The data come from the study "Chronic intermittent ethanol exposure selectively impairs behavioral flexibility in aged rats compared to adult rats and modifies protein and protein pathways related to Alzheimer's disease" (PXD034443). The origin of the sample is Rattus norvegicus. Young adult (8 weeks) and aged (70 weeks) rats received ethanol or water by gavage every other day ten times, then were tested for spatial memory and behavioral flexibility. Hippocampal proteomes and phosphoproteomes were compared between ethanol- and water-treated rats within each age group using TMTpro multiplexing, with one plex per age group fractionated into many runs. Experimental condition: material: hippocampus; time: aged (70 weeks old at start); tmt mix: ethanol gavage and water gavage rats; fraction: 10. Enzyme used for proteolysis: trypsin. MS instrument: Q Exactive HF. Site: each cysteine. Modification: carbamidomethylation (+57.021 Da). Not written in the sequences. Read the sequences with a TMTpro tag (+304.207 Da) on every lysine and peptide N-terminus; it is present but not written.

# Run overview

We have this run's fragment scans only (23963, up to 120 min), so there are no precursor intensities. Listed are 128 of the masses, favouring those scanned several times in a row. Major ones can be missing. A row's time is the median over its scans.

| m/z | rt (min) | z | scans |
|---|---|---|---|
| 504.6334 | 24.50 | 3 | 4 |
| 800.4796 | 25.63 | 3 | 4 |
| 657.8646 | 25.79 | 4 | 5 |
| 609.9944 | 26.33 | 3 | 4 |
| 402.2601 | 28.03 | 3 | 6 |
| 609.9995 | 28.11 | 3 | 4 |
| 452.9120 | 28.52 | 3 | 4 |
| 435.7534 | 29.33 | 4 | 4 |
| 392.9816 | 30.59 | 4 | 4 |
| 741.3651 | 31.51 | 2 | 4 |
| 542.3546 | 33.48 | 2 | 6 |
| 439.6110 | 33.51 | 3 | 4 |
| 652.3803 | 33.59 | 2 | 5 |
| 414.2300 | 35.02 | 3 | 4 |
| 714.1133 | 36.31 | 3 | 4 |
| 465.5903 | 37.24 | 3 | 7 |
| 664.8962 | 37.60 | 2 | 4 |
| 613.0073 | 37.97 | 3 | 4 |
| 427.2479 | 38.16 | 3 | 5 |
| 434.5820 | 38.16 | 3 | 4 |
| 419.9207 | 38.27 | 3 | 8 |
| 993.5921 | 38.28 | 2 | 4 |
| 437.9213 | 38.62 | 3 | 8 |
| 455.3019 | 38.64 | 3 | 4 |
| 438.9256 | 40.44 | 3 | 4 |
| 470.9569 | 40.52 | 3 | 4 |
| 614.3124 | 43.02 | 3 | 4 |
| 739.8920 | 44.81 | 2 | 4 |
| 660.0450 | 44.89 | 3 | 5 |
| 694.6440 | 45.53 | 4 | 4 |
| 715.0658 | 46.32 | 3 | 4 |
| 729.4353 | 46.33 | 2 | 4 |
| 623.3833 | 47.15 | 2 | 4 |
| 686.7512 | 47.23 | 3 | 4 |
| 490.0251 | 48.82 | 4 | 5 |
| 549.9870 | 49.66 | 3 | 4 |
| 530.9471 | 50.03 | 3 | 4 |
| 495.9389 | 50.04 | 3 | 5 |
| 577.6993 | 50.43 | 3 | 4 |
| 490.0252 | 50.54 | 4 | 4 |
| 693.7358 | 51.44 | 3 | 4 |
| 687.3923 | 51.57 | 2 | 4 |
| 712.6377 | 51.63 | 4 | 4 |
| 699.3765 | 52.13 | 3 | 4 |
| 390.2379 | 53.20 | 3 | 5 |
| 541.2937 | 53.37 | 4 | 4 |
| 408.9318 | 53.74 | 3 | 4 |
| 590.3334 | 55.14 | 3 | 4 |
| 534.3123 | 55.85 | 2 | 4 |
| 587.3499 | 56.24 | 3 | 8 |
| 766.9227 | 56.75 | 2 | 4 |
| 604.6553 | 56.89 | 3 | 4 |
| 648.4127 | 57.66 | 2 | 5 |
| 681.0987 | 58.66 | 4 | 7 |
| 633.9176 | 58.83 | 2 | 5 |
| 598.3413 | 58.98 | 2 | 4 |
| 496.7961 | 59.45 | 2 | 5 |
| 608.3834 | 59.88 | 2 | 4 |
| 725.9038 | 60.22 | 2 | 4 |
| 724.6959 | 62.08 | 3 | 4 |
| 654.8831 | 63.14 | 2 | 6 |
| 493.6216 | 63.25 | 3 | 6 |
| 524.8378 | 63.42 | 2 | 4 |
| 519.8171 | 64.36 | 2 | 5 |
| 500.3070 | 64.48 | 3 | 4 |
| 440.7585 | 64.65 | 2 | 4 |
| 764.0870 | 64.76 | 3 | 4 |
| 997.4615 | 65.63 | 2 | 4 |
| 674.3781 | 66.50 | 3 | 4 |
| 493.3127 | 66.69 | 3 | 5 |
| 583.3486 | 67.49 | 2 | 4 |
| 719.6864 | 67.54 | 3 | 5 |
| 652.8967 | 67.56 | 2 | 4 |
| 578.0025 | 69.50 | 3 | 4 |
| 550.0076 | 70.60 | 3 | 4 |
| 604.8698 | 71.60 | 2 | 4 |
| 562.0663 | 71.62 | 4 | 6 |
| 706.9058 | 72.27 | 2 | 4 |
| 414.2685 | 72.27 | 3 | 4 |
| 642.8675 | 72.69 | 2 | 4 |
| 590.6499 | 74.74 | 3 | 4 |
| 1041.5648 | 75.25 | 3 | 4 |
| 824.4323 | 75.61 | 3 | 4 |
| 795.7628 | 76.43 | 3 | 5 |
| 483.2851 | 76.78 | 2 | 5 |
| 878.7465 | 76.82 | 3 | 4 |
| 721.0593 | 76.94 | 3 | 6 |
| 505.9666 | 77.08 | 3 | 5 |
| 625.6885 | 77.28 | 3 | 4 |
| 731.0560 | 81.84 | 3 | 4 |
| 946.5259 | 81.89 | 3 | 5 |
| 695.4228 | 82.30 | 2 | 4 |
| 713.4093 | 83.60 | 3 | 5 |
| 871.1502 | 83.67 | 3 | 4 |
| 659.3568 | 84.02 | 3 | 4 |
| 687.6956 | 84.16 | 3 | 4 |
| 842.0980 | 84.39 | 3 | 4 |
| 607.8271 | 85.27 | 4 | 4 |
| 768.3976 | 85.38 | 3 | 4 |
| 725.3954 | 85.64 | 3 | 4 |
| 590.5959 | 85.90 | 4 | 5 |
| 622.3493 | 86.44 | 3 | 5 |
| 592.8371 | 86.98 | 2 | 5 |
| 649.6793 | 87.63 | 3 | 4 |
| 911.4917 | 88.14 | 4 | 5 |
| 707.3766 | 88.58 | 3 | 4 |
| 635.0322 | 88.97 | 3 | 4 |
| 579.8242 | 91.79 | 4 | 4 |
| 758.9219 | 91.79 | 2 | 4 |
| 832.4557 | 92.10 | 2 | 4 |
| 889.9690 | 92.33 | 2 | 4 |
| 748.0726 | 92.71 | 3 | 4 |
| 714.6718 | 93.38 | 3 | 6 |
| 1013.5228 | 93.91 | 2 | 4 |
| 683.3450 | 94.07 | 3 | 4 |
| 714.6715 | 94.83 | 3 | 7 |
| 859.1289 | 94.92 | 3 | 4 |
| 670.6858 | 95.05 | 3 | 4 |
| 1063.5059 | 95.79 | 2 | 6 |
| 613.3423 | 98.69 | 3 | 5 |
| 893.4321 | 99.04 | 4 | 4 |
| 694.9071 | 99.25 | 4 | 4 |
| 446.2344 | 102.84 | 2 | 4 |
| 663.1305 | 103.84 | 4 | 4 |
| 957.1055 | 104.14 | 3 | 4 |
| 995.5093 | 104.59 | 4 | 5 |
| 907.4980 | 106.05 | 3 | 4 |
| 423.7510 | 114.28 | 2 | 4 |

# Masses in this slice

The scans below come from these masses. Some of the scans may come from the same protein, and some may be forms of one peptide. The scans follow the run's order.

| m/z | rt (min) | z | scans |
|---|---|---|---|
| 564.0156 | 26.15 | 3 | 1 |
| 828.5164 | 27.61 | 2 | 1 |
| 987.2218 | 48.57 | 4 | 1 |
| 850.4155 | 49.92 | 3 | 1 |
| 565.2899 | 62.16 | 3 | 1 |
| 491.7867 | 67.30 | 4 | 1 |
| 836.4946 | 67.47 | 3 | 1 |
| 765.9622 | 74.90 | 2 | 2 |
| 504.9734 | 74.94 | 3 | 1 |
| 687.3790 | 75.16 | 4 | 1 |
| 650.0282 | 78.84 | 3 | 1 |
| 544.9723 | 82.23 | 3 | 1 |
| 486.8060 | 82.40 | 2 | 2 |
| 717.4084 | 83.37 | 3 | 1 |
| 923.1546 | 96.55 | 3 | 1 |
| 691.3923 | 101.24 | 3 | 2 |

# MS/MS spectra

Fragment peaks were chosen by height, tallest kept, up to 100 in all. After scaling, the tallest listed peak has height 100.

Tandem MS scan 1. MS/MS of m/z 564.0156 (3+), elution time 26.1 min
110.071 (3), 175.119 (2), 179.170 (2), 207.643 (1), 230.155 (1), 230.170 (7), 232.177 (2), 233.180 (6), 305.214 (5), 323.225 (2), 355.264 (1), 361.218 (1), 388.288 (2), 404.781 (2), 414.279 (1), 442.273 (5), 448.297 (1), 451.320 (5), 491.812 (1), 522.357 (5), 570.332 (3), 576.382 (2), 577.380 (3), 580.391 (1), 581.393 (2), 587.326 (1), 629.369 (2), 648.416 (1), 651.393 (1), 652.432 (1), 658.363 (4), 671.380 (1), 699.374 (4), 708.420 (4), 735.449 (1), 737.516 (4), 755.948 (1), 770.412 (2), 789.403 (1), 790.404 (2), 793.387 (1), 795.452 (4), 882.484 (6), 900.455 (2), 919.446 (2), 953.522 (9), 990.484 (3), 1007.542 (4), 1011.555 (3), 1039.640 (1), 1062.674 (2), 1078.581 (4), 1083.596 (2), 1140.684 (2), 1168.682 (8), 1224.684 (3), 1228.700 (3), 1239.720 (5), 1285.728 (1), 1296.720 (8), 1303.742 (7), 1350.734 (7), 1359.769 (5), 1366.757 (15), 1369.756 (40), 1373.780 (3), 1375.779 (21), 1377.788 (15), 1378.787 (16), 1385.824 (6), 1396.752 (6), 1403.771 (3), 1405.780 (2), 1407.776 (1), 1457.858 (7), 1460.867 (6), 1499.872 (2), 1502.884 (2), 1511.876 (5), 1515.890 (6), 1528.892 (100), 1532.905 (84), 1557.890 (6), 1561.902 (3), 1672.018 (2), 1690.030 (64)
Fragment ions: y1 at 451.320 | y2 at 522.357 | y3 at 651.393 | y4 at 708.420 | y5 at 795.452 | y6 at 882.484 | y7 at 953.522 | b1 at 737.516 | b2^2 at 404.781 | b3^2 at 448.297 | b4^2 at 491.812 | b5 at 1039.640 | b6 at 1168.682 | b7 at 1239.720 | a6 at 1140.684 | parent at 1690.030 | tag ion at 305.214
ID: KASSGEAK (90%)

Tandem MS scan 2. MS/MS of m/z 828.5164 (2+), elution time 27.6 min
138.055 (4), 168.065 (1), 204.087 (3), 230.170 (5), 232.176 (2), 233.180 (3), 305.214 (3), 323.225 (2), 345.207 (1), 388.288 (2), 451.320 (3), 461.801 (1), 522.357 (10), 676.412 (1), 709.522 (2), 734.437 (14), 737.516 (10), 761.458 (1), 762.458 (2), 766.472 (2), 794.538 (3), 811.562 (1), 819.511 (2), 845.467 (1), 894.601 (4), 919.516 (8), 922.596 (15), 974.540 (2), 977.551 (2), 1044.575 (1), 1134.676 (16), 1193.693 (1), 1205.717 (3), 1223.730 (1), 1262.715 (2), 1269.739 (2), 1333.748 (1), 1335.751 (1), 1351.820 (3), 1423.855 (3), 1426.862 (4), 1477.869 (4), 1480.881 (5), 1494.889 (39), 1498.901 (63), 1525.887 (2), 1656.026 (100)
Fragment ions: y1 at 451.320 | y2 at 522.357 | y4 at 734.437 | y6 at 919.516 | b1 at 737.516 | b2 at 794.538 | b3 at 922.596 | b5 at 1134.676 | b6 at 1205.717 | y5-NH3 at 845.467 | a1 at 709.522 | a3 at 894.601 | parent-H2O^2 at 819.511 | parent at 1656.026 | tag ion at 305.214
ID: KGQPDAK (99%)

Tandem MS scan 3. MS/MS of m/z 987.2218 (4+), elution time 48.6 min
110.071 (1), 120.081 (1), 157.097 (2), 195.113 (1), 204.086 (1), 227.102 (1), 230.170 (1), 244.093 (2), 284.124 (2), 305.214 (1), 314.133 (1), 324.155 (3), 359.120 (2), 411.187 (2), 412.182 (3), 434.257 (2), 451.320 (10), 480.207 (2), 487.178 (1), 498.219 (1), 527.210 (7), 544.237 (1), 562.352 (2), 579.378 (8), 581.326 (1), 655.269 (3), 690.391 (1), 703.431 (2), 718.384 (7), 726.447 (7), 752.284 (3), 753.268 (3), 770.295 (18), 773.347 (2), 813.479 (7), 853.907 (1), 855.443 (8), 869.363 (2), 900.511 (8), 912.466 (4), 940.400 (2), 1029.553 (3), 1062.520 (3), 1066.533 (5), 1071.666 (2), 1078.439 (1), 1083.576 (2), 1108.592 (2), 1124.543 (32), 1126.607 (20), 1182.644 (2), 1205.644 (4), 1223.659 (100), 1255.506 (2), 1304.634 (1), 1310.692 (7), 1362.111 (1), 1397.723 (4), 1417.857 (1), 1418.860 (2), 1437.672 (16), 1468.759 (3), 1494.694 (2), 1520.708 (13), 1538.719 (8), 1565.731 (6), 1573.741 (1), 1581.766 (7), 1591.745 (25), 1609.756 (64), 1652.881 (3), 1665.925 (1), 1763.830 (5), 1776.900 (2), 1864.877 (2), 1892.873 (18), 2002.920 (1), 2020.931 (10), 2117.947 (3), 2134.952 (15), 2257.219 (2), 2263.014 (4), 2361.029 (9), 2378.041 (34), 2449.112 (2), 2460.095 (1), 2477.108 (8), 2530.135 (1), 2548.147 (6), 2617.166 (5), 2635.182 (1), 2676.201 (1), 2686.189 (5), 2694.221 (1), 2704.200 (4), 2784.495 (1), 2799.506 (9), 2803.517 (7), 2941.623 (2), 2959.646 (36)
Fragment ions: y1 at 451.320 | y2 at 579.378 | y3 at 726.447 | y4 at 813.479 | y5 at 900.511 | y6 at 1029.553 | y7 at 1126.607 | y8 at 1223.659 | y9 at 1310.692 | y10 at 1397.723 | y11 at 1468.759 | b1 at 434.257 | b2 at 581.326 | b3 at 718.384 | b4 at 855.443 | b5 at 912.466 | b7 at 1124.543 | b10 at 1437.672 | b11 at 1538.719 | b12 at 1609.756 | b13^2 at 853.907 | b14 at 1763.830 | b15 at 1892.873 | b16 at 2020.931 | b23^2 at 1362.111 | y2-NH3 at 562.352 | y7-H2O at 1108.592 | y8-H2O at 1205.644 | b9-H2O at 1304.634 | b11-H2O at 1520.708 | b12-H2O at 1591.745 | b16-H2O at 2002.920 | b17-H2O at 2117.947 | b19-H2O at 2361.029 | b20-H2O at 2460.095 | a3 at 690.391 | a12 at 1581.766 | a15 at 1864.877 | internal PP at 195.113 | internal PE at 227.102 | internal QD at 244.093 | internal PGE at 284.124 | internal DPT at 314.133 | internal PPE at 324.155 | internal DQD at 359.120 | internal PDPT at 411.187 | internal PGEQ at 412.182 | internal QDQD at 487.178 | internal PPESS at 498.219 | internal PGEQD at 527.210 | internal PGEQDQ at 655.269 | immonium H at 110.071 | immonium F at 120.081 | tag ion at 305.214
ID: EFHHGPDPTDTAPGEQDQDVASSPPESSFQK (99%)

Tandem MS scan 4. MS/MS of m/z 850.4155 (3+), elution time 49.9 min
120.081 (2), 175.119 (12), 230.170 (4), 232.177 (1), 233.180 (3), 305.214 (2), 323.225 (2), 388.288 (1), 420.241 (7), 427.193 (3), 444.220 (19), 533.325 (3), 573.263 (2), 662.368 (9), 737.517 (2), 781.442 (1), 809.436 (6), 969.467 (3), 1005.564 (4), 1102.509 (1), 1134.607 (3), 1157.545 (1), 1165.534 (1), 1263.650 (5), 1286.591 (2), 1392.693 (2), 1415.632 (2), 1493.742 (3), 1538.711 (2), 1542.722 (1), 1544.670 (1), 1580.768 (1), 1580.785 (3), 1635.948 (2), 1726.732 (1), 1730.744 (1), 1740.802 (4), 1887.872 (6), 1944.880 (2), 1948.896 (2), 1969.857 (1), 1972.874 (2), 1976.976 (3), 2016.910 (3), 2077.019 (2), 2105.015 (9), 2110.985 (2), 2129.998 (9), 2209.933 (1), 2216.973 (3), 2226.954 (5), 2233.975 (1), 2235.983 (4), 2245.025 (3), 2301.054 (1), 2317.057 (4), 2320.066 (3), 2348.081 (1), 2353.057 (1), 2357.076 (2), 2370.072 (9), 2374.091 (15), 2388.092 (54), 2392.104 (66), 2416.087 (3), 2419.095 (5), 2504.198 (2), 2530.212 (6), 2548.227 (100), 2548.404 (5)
Fragment ions: y1 at 175.119 | y4 at 444.220 | y5 at 573.263 | y6 at 1005.564 | y7 at 1134.607 | y8 at 1263.650 | y9 at 1392.693 | y10 at 1493.742 | y11 at 1580.768 | y12 at 1740.802 | y13 at 1887.872 | y14 at 2016.910 | y15 at 2129.998 | b1 at 420.241 | b2 at 533.325 | b3 at 662.368 | b4 at 809.436 | b5 at 969.467 | b7 at 1157.545 | b8 at 1286.591 | b9 at 1415.632 | b10 at 1544.670 | b11 at 1976.976 | y4-NH3 at 427.193 | a4 at 781.442 | immonium F at 120.081 | tag ion at 305.214
ID: DLEFCSTEEEKEPGDR (99%)

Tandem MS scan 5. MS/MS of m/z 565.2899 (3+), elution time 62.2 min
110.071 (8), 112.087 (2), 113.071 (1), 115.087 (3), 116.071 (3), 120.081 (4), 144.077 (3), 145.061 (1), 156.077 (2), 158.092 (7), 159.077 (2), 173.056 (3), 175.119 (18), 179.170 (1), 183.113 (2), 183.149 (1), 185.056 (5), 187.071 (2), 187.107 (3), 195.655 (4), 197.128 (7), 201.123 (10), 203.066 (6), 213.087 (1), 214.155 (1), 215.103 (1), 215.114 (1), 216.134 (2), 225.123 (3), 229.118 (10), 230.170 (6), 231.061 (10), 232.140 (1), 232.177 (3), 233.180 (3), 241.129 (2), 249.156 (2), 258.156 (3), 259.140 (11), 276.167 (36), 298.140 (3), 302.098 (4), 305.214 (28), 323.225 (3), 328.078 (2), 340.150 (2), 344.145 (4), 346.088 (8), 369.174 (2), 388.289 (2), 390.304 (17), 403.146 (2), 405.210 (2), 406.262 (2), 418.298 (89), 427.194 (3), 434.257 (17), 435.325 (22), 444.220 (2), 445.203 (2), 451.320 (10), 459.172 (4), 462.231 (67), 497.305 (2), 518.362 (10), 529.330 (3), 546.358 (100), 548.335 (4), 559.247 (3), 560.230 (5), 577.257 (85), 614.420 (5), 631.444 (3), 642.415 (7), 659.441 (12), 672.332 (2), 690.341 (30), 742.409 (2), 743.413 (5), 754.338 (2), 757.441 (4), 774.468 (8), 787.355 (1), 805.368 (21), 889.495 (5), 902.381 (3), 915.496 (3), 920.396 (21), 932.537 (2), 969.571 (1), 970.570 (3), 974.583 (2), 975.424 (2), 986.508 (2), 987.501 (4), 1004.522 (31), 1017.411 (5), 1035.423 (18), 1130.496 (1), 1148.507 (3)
Fragment ions: y1 at 175.119 | y2 at 276.167 | y3 at 405.210 | y4 at 462.231 | y5 at 577.257 | y6 at 690.341 | y7 at 805.368 | y8 at 920.396 | y9 at 1035.423 | y10 at 1148.507 | b1 at 418.298 | b2 at 546.358 | b3 at 659.441 | b4 at 774.468 | b5 at 889.495 | b6 at 1004.522 | y1-NH3 at 158.092 | y2-H2O at 258.156 | y2-NH3 at 259.140 | y4-H2O at 444.220 | y4-NH3 at 445.203 | y5-H2O at 559.247 | y5-NH3 at 560.230 | y6-H2O at 672.332 | y7-H2O at 787.355 | y8-H2O at 902.381 | y9-H2O at 1017.411 | y10-H2O at 1130.496 | b2-NH3 at 529.330 | b3-NH3 at 642.415 | b4-NH3 at 757.441 | b6-H2O at 986.508 | b6-NH3 at 987.501 | a1 at 390.304 | a2 at 518.362 | a3 at 631.444 | internal DG-CO at 145.061 | internal GE-CO at 159.077 | internal DG at 173.056 | internal GE at 187.071 | internal LD-CO at 201.123 | internal DD-CO at 203.066 | internal LD at 229.118 | internal DD at 231.061 | internal DGE at 302.098 | internal LDD at 344.145 | internal DDD at 346.088 | internal DGET at 403.146 | internal LDDD at 459.172 | immonium R-NH3 at 112.087 | tag ion at 305.214
ID: LQLDDDIDGETR (99%)

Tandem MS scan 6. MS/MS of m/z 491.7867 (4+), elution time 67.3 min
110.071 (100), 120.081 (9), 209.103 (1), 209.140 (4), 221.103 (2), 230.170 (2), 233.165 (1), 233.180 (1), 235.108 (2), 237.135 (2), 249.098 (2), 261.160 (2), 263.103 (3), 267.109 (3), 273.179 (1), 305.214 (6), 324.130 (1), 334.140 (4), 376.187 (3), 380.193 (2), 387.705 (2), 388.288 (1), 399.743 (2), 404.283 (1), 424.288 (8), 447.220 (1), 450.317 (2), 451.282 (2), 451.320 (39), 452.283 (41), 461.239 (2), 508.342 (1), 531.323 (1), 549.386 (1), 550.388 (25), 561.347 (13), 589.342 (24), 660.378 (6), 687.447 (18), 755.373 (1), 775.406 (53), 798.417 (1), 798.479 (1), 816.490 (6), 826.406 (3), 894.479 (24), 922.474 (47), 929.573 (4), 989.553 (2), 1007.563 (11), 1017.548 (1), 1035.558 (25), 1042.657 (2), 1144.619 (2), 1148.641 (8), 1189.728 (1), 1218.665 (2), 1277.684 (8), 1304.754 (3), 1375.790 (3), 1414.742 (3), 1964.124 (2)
Fragment ions: y1 at 451.320 | y2 at 550.388 | y3 at 687.447 | y4 at 816.490 | y5 at 929.573 | y6 at 1042.657 | y7 at 1189.728 | y8 at 1304.754 | y9 at 1375.790 | b1 at 452.283 | b2 at 589.342 | b3 at 660.378 | b4 at 775.406 | b5 at 922.474 | b6 at 1035.558 | b7 at 1148.641 | b8 at 1277.684 | b9 at 1414.742 | y4-H2O at 798.479 | y4-H2O^2 at 399.743 | b6-H2O at 1017.548 | a1 at 424.288 | a2 at 561.347 | a5 at 894.479 | a6 at 1007.563 | parent at 1964.124 | internal HA at 209.103 | internal HV-CO at 209.140 | internal FL-CO at 233.165 | internal DF-CO at 235.108 | internal HV at 237.135 | internal EH-H2O at 249.098 | internal FL at 261.160 | internal DF at 263.103 | internal EH at 267.109 | internal HAD at 324.130 | internal ADF at 334.140 | internal DFL at 376.187 | internal LEH at 380.193 | immonium H at 110.071 | immonium F at 120.081 | tag ion at 305.214
ID: FHADFLLEHVK (99%)

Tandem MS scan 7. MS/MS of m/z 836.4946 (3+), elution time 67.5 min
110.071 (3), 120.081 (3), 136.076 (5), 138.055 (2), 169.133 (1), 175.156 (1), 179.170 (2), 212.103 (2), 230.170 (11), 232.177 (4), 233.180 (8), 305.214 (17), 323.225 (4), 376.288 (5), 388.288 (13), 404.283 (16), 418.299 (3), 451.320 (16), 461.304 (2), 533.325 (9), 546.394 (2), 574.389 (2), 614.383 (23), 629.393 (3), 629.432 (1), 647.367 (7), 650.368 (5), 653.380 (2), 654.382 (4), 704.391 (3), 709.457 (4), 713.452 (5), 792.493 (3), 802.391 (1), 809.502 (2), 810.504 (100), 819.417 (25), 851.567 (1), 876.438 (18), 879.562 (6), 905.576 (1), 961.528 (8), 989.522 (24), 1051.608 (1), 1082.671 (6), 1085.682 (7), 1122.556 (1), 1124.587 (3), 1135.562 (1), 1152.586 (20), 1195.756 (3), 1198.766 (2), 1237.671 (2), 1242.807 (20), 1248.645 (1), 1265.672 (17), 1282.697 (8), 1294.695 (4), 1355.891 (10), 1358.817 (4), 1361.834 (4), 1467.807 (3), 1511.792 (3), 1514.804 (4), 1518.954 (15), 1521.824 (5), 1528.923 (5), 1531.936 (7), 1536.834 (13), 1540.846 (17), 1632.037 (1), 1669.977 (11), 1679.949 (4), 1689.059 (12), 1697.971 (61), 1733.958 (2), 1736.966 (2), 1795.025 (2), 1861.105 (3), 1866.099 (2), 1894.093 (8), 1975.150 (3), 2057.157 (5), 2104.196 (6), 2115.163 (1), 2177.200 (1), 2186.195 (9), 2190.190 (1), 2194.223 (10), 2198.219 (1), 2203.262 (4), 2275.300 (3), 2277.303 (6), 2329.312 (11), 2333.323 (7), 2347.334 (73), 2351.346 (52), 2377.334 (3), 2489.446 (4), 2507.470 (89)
Fragment ions: y1 at 451.320 | y2 at 614.383 | y3 at 713.452 | y4 at 810.504 | y5 at 1242.807 | y6 at 1355.891 | y7 at 1518.954 | y8 at 1632.037 | y9 at 1689.059 | y11 at 1861.105 | y12 at 1975.150 | y13 at 2104.196 | b1 at 404.283 | b2 at 533.325 | b3 at 647.367 | b4 at 704.391 | b5 at 819.417 | b6 at 876.438 | b7 at 989.522 | b8 at 1152.586 | b9 at 1265.672 | b10 at 1697.971 | b11 at 1795.025 | b12 at 1894.093 | b13 at 2057.157 | y4-H2O at 792.493 | b5-NH3 at 802.391 | b8-NH3 at 1135.562 | b9-NH3 at 1248.645 | b10-H2O at 1679.949 | a1 at 376.288 | a7 at 961.528 | a8 at 1124.587 | a9 at 1237.671 | a10 at 1669.977 | a12 at 1866.099 | parent at 2507.470 | internal LK at 546.394 | internal KPV at 629.432 | internal YLK at 709.457 | immonium Y at 136.076 | tag ion at 305.214
ID: VENGDGIYLKPVYK (99%)

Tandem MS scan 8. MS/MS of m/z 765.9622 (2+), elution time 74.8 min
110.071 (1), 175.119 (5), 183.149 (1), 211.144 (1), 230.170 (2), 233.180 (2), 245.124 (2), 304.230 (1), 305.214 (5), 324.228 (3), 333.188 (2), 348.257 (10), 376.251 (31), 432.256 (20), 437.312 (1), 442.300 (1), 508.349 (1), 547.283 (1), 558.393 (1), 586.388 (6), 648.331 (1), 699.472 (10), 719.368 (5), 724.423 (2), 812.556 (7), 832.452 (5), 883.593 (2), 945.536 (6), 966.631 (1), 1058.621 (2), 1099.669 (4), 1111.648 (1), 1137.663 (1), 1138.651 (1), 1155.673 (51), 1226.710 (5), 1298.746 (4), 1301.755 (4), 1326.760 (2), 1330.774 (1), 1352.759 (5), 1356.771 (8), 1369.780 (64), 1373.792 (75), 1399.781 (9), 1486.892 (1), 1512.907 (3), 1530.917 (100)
Fragment ions: y1 at 175.119 | y3 at 333.188 | y4 at 432.256 | y5 at 547.283 | y6 at 648.331 | y7 at 719.368 | y8 at 832.452 | y9 at 945.536 | y10 at 1058.621 | y11 at 1155.673 | b1 at 376.251 | b3 at 586.388 | b4 at 699.472 | b5 at 812.556 | b6 at 883.593 | b8 at 1099.669 | y2-NH3 at 245.124 | y11-H2O at 1137.663 | y11-NH3 at 1138.651 | b7-H2O at 966.631 | a1 at 348.257 | a3 at 558.393 | parent at 1530.917 | internal PIL at 324.228 | internal PILI at 437.312 | internal PILIA at 508.349 | tag ion at 305.214
ID: APILIATDVASR (99%)

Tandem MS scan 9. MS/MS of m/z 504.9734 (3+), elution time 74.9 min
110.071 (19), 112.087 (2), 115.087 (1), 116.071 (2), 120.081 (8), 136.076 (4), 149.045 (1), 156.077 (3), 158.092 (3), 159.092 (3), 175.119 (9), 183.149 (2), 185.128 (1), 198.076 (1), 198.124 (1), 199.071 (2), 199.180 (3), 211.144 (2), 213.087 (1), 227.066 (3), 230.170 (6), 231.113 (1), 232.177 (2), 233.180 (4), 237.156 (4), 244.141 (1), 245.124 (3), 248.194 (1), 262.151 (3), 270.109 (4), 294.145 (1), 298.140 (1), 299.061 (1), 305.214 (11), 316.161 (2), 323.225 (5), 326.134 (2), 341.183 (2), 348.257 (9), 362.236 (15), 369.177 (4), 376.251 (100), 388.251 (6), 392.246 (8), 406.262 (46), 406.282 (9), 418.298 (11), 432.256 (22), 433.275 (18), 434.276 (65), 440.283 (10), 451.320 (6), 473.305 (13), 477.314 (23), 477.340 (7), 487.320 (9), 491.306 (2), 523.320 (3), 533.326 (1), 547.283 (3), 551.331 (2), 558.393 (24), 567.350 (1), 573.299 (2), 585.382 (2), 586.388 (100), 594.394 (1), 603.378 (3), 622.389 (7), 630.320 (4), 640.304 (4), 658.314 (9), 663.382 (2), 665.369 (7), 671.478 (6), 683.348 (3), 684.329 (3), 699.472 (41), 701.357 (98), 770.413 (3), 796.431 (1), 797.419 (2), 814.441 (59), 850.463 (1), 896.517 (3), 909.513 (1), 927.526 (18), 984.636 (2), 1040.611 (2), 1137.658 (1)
Against scan 8, this peptide measures about 18.01 Da lighter. The peaks in common include scan 8's b1, b3, b4, y1, y4 and y5. Shifted by that mass: that scan's y6 to 630.320, y7 to 701.357, y8 to 814.441, y9 to 927.526, y10 to 1040.611.
Fragment ions: y1 at 175.119 | y2 at 262.151 | y4 at 432.256 | y5 at 547.283 | y6 at 630.320 | y7 at 701.357 | y8 at 814.441 | y9 at 927.526 | y10 at 1040.611 | y11 at 1137.658 | b1 at 376.251 | b2 at 473.305 | b3 at 586.388 | b4 at 699.472 | y1-NH3 at 158.092 | y2-H2O at 244.141 | y2-NH3 at 245.124 | y3-NH3 at 316.161 | y7-H2O at 683.348 | y7-NH3 at 684.329 | y8-H2O at 796.431 | y8-NH3 at 797.419 | y9-H2O at 909.513 | a1 at 348.257 | a3 at 558.393 | a4 at 671.478 | internal PI-CO at 183.149 | internal IA at 185.128 | internal T[Dehydrated]D at 199.071 | internal PI at 211.144 | internal AT[Dehydrated]D at 270.109 | internal T[Dehydrated]DV at 298.140 | internal AT[Dehydrated]DV at 369.177 | immonium R-NH3 at 112.087 | tag ion at 305.214
ID: APILIAT[Dehydrated]DVASR (80%) / APILIATD[Dehydrated]VASR (5%)
The peaks do not settle the modification site.

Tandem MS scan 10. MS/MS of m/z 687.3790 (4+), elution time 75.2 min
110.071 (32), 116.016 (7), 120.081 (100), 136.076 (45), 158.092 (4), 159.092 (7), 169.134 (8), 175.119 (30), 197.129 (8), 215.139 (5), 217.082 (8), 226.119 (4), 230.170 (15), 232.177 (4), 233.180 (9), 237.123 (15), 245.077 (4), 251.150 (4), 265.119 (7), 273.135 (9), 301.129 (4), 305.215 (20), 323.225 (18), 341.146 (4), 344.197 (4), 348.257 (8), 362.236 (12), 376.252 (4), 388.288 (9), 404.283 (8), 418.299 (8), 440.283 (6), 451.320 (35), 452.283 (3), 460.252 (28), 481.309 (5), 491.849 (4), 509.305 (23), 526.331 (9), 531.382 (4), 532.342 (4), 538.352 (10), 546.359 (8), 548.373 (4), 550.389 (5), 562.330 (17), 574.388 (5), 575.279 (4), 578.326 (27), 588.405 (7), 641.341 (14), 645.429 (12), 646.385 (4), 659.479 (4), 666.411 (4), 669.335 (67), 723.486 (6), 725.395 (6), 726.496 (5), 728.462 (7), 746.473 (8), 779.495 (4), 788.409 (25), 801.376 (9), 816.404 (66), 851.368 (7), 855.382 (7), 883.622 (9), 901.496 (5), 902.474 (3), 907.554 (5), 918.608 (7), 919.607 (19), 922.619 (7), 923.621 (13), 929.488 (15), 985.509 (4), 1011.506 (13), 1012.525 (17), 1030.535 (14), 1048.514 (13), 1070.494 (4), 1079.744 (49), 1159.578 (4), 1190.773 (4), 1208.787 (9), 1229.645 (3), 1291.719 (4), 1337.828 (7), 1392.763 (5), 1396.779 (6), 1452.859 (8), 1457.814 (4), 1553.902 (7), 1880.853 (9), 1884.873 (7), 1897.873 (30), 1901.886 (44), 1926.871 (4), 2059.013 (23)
Fragment ions: y1 at 451.320 | y2 at 883.622 | y3^2 at 491.849 | y4 at 1079.744 | y5 at 1208.787 | y6 at 1337.828 | y7 at 1452.859 | y8 at 1553.902 | b1 at 362.236 | b2 at 509.305 | b3 at 669.335 | b4 at 816.404 | b5 at 929.488 | b6 at 1030.535 | y5-H2O at 1190.773 | b6-H2O at 1012.525 | a2 at 481.309 | a3 at 641.341 | a4 at 788.409 | a5 at 901.496 | internal PV-CO at 169.134 | internal PV at 197.129 | internal IT at 215.139 | internal TD at 217.082 | internal TY-CO at 237.123 | internal DE at 245.077 | internal TY at 265.119 | immonium F at 120.081 | immonium Y at 136.076 | tag ion at 305.215
ID: GFCFITYTDEEPVKK (99%)

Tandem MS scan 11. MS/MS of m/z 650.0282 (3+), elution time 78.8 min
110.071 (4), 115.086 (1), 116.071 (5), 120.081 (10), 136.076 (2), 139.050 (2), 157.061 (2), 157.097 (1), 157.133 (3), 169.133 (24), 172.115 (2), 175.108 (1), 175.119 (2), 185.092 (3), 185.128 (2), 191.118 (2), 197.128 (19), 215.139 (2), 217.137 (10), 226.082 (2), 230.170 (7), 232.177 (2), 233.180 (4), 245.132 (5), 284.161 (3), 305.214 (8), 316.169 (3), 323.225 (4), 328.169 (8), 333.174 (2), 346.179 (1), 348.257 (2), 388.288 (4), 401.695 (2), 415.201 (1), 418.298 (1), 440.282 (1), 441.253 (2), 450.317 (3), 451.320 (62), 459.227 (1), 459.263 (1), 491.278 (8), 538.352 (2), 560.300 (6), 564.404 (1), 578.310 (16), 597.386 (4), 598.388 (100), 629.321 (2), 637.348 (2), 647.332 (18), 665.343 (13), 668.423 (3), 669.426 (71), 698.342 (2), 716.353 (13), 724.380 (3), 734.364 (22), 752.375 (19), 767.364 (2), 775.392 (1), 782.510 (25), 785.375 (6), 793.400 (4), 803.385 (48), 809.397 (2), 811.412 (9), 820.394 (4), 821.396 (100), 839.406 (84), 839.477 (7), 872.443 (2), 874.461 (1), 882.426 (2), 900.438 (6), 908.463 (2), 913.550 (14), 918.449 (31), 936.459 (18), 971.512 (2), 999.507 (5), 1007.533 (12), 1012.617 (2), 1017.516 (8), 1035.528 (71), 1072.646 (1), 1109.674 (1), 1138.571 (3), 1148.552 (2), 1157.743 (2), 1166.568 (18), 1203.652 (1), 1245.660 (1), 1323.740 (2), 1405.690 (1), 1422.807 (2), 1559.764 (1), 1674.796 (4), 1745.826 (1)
Fragment ions: y1 at 451.320 | y2 at 598.388 | y3 at 669.426 | y4 at 782.510 | y5 at 913.550 | y6 at 1012.617 | y7 at 1109.674 | b2 at 491.278 | b3 at 578.310 | b4 at 665.343 | b5 at 752.375 | b6 at 839.406 | b7 at 936.459 | b8 at 1035.528 | b9 at 1166.568 | b3-H2O at 560.300 | b4-H2O at 647.332 | b5-H2O at 734.364 | b6-H2O at 821.396 | b7-H2O at 918.449 | b8-H2O at 1017.516 | b9-H2O at 1148.552 | a4 at 637.348 | a5 at 724.380 | a6 at 811.412 | a7 at 908.463 | a8 at 1007.533 | a9 at 1138.571 | internal SP-CO at 157.097 | internal LA-CO at 157.133 | internal PV-CO at 169.133 | internal SP at 185.092 | internal LA at 185.128 | internal PV at 197.128 | internal ML-CO at 217.137 | internal ML at 245.132 | internal SPV at 284.161 | internal MLA at 316.169 | internal PVM at 328.169 | internal SPVM at 415.201 | internal PVML at 441.253 | immonium F at 120.081 | tag ion at 305.214
ID: DASSSSPVMLAFK (99%)

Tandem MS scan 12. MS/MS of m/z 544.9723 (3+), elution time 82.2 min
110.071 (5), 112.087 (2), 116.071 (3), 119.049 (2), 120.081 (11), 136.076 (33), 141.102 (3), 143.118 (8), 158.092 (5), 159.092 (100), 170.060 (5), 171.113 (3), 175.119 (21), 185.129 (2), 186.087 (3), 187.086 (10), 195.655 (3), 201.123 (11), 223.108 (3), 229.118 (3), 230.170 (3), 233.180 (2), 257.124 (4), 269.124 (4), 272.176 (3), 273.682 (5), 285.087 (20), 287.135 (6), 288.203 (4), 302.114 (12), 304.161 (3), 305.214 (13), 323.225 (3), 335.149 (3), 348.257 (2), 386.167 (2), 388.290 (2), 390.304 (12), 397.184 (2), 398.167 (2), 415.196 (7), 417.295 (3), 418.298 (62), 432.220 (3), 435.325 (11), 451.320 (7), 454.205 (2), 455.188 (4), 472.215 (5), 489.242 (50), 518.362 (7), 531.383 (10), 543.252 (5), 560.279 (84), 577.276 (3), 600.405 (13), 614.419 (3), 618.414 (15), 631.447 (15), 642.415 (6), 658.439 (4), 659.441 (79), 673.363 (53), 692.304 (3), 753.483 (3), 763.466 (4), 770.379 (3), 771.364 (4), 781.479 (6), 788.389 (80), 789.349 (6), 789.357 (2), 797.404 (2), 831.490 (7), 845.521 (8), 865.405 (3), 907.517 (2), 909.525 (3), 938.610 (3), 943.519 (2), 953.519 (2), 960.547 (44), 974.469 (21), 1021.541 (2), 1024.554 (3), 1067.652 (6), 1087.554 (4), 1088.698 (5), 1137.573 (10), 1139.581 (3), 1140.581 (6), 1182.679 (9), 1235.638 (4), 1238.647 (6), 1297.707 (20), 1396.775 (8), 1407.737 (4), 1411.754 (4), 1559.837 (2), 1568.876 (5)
Fragment ions: y1 at 175.119 | y2 at 304.161 | y3 at 432.220 | y4 at 489.242 | y5 at 560.279 | y6 at 673.363 | y7 at 788.389 | y8 at 974.469 | y9 at 1087.554 | b1 at 418.298 | b3 at 659.441 | b4 at 845.521 | b5 at 960.547 | y1-NH3 at 158.092 | y2-NH3 at 287.135 | y3-NH3 at 415.196 | y4-NH3 at 472.215 | y5-NH3 at 543.252 | y7-H2O at 770.379 | y7-NH3 at 771.364 | b3-NH3 at 642.415 | b5-NH3 at 943.519 | a1 at 390.304 | a2 at 518.362 | a3 at 631.447 | internal IA at 185.129 | internal GQ at 186.087 | internal DI-CO at 201.123 | internal DI at 229.118 | internal AGQ at 257.124 | internal WD at 302.114 | internal AGQE at 386.167 | immonium R-NH3 at 112.087 | immonium W at 159.092 | tag ion at 305.214
ID: LQLWDIAGQER (99%)

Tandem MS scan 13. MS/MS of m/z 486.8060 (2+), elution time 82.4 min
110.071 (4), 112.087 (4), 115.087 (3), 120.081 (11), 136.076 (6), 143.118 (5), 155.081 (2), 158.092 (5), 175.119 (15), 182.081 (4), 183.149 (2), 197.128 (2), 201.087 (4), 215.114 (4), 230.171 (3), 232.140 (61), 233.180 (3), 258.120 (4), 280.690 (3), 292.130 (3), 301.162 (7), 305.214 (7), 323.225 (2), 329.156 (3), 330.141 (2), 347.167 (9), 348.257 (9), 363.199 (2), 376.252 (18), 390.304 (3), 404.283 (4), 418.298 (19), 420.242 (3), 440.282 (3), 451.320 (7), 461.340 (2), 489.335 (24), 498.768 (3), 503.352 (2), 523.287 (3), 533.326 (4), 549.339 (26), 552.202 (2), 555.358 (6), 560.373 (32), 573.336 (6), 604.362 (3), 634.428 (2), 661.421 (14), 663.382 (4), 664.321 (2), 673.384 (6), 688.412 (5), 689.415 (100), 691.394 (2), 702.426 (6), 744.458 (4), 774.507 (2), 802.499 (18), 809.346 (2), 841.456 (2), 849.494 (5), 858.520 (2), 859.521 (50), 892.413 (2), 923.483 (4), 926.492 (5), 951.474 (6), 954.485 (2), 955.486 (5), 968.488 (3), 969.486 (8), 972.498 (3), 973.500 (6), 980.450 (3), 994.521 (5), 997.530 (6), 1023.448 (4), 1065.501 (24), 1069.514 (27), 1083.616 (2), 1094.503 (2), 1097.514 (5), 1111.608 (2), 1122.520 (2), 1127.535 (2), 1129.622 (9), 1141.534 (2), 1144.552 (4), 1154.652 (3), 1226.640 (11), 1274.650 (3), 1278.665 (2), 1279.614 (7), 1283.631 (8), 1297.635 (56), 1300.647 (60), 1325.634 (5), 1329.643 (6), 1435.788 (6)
Fragment ions: none
ID: none found

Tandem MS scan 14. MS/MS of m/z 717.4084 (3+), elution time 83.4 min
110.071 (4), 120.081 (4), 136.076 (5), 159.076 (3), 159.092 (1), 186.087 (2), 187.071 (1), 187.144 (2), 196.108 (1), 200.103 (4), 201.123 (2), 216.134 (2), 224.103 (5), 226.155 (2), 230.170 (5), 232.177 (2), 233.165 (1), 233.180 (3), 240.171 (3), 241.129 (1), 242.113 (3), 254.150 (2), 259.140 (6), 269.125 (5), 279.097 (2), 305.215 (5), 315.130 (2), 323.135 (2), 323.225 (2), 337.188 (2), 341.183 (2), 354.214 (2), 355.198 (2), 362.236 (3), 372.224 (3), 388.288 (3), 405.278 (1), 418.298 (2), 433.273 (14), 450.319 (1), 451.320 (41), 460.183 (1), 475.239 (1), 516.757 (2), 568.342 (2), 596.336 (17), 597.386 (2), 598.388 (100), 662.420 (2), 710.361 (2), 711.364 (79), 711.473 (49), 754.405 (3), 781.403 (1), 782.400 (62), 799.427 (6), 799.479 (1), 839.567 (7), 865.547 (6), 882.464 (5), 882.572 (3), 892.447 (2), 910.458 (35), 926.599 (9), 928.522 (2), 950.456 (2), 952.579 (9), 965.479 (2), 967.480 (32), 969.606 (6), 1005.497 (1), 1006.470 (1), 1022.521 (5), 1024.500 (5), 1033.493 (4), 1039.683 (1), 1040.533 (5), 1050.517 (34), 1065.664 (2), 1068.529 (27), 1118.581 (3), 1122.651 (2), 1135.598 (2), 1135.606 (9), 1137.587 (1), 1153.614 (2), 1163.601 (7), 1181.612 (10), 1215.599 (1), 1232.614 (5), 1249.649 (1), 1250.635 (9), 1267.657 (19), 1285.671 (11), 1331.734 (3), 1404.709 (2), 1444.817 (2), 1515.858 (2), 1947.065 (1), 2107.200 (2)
Fragment ions: none
ID: unassigned

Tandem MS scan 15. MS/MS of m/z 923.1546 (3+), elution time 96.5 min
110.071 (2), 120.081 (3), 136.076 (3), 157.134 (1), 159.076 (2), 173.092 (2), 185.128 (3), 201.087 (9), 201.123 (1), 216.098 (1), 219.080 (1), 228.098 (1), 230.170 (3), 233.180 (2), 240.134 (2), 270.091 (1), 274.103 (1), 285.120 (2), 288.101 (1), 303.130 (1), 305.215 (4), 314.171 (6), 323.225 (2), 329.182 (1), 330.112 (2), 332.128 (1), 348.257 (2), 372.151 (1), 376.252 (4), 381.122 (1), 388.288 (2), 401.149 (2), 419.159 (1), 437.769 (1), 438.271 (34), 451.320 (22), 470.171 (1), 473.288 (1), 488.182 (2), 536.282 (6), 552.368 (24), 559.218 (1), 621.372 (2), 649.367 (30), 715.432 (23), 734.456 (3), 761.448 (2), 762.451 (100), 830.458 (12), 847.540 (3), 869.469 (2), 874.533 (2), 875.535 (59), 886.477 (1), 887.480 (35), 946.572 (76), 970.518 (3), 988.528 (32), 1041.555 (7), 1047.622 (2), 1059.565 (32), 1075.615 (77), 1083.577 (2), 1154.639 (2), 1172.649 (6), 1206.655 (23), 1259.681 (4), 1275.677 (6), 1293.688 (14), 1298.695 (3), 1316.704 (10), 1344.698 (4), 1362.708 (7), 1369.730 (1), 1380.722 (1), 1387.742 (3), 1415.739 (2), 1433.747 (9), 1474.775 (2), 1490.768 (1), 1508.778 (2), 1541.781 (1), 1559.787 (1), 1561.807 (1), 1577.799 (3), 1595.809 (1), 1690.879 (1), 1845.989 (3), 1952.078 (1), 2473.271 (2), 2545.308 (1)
Fragment ions: y1 at 451.320 | y2 at 552.368 | y3 at 715.432 | y4 at 830.458 | y5 at 887.480 | y6 at 988.528 | y7 at 1059.565 | y8 at 1172.649 | y9 at 1259.681 | y10 at 1316.704 | y11 at 1387.742 | y12 at 1474.775 | y13 at 1561.807 | b1 at 376.252 | b2 at 536.282 | b3 at 649.367 | b4 at 762.451 | b5 at 875.535 | b6 at 946.572 | b7 at 1075.615 | b8 at 1206.655 | b9 at 1293.688 | b10 at 1380.722 | b12 at 1508.778 | b13 at 1595.809 | y5-H2O at 869.469 | y6-H2O at 970.518 | y7-H2O at 1041.555 | y8-H2O at 1154.639 | y10-H2O at 1298.695 | y11-H2O at 1369.730 | b9-H2O at 1275.677 | b10-H2O at 1362.708 | b11-H2O at 1433.747 | b12-H2O at 1490.768 | b13-H2O at 1577.799 | b14-H2O at 1690.879 | a1 at 348.257 | a3 at 621.372 | a4 at 734.456 | a5 at 847.540 | a7 at 1047.622 | internal IA-CO at 157.134 | internal SA at 159.076 | internal AT at 173.092 | internal IA at 185.128 | internal AE at 201.087 | internal SL at 201.123 | internal SAG at 216.098 | internal MS at 219.080 | internal TGD at 274.103 | internal SSAG at 303.130 | internal IAE at 314.171 | internal AGSL at 329.182 | internal AEM at 332.128 | internal AEMS at 419.159 | immonium Y at 136.076 | tag ion at 305.215
ID: ACLLIAEMSSAGSLATGDYTK (99%)

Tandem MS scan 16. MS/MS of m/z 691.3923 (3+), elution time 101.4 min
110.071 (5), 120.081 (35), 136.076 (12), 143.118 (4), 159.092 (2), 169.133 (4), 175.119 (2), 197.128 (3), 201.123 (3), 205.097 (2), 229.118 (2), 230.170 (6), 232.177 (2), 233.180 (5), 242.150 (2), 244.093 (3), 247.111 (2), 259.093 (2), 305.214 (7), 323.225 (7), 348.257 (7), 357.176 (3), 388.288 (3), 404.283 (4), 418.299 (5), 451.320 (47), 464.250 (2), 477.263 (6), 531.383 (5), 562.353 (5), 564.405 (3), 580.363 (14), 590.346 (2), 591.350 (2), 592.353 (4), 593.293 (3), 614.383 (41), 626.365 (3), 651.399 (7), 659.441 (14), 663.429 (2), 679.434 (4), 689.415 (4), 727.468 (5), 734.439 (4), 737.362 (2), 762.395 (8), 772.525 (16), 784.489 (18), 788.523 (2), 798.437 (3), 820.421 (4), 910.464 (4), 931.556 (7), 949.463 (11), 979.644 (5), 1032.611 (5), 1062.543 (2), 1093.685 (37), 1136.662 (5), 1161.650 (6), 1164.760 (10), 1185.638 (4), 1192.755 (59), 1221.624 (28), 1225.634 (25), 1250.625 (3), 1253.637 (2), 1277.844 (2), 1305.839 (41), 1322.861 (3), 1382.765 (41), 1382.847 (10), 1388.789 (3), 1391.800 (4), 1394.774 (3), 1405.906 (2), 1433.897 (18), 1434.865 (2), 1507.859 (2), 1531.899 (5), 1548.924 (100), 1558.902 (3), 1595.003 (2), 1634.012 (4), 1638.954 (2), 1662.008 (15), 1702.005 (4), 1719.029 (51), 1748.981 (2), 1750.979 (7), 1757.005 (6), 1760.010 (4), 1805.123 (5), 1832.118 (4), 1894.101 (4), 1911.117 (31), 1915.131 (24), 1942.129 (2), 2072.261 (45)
Fragment ions: y1 at 451.320 | y2 at 580.363 | y3 at 651.399 | y4 at 798.437 | b1 at 418.299 | b2 at 531.383 | b3 at 659.441 | b4 at 772.525 | b6 at 1032.611 | b7 at 1161.650 | y2-H2O at 562.353 | y4-CH4SO at 734.439 | y10-H2O^2 at 762.395 | tag ion at 305.214
ID: LIQLMEEIM[Oxidation]AEK (90%)

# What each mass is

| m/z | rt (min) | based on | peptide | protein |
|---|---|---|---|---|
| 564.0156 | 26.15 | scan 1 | KASSGEAK | H4f3 |
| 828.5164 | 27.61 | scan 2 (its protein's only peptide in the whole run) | KGQPDAK | Fkbp3 (rests on one peptide) |
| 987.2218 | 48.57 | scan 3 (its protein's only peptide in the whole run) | EFHHGPDPTDTAPGEQDQDVASSPPESSFQK | Erp44 (rests on one peptide) |
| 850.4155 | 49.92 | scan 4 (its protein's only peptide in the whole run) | DLEFCSTEEEKEPGDR | Larp7 (rests on one peptide) |
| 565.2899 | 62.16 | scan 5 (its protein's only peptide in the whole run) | LQLDDDIDGETR | Snx30 (rests on one peptide) |
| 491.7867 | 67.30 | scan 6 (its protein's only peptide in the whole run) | FHADFLLEHVK | Bphl (rests on one peptide) |
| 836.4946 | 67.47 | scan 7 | VENGDGIYLKPVYK | Cfh |
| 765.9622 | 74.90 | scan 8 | APILIATDVASR | Ddx5 |
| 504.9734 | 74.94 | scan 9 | APILIAT[Dehydrated]DVASR (site uncertain) | Ddx5 |
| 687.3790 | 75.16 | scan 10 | GFCFITYTDEEPVKK | Hnrnpdl |
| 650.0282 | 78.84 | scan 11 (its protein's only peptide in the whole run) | DASSSSPVMLAFK | Tsnax (rests on one peptide) |
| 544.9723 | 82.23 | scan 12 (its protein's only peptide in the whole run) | LQLWDIAGQER | Rab29 (rests on one peptide) |
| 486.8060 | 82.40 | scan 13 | unassigned | - |
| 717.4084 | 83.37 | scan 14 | unassigned | - |
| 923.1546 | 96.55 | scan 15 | ACLLIAEMSSAGSLATGDYTK | Umps |
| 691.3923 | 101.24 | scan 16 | LIQLMEEIM[Oxidation]AEK | a variant or close relative of Ddx5 |

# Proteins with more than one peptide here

- Scans 8, 9 and 16: 2 peptides of Probable ATP-dependent RNA helicase DDX5 (Ddx5, A0A8I6G4Y3) or of its close relatives.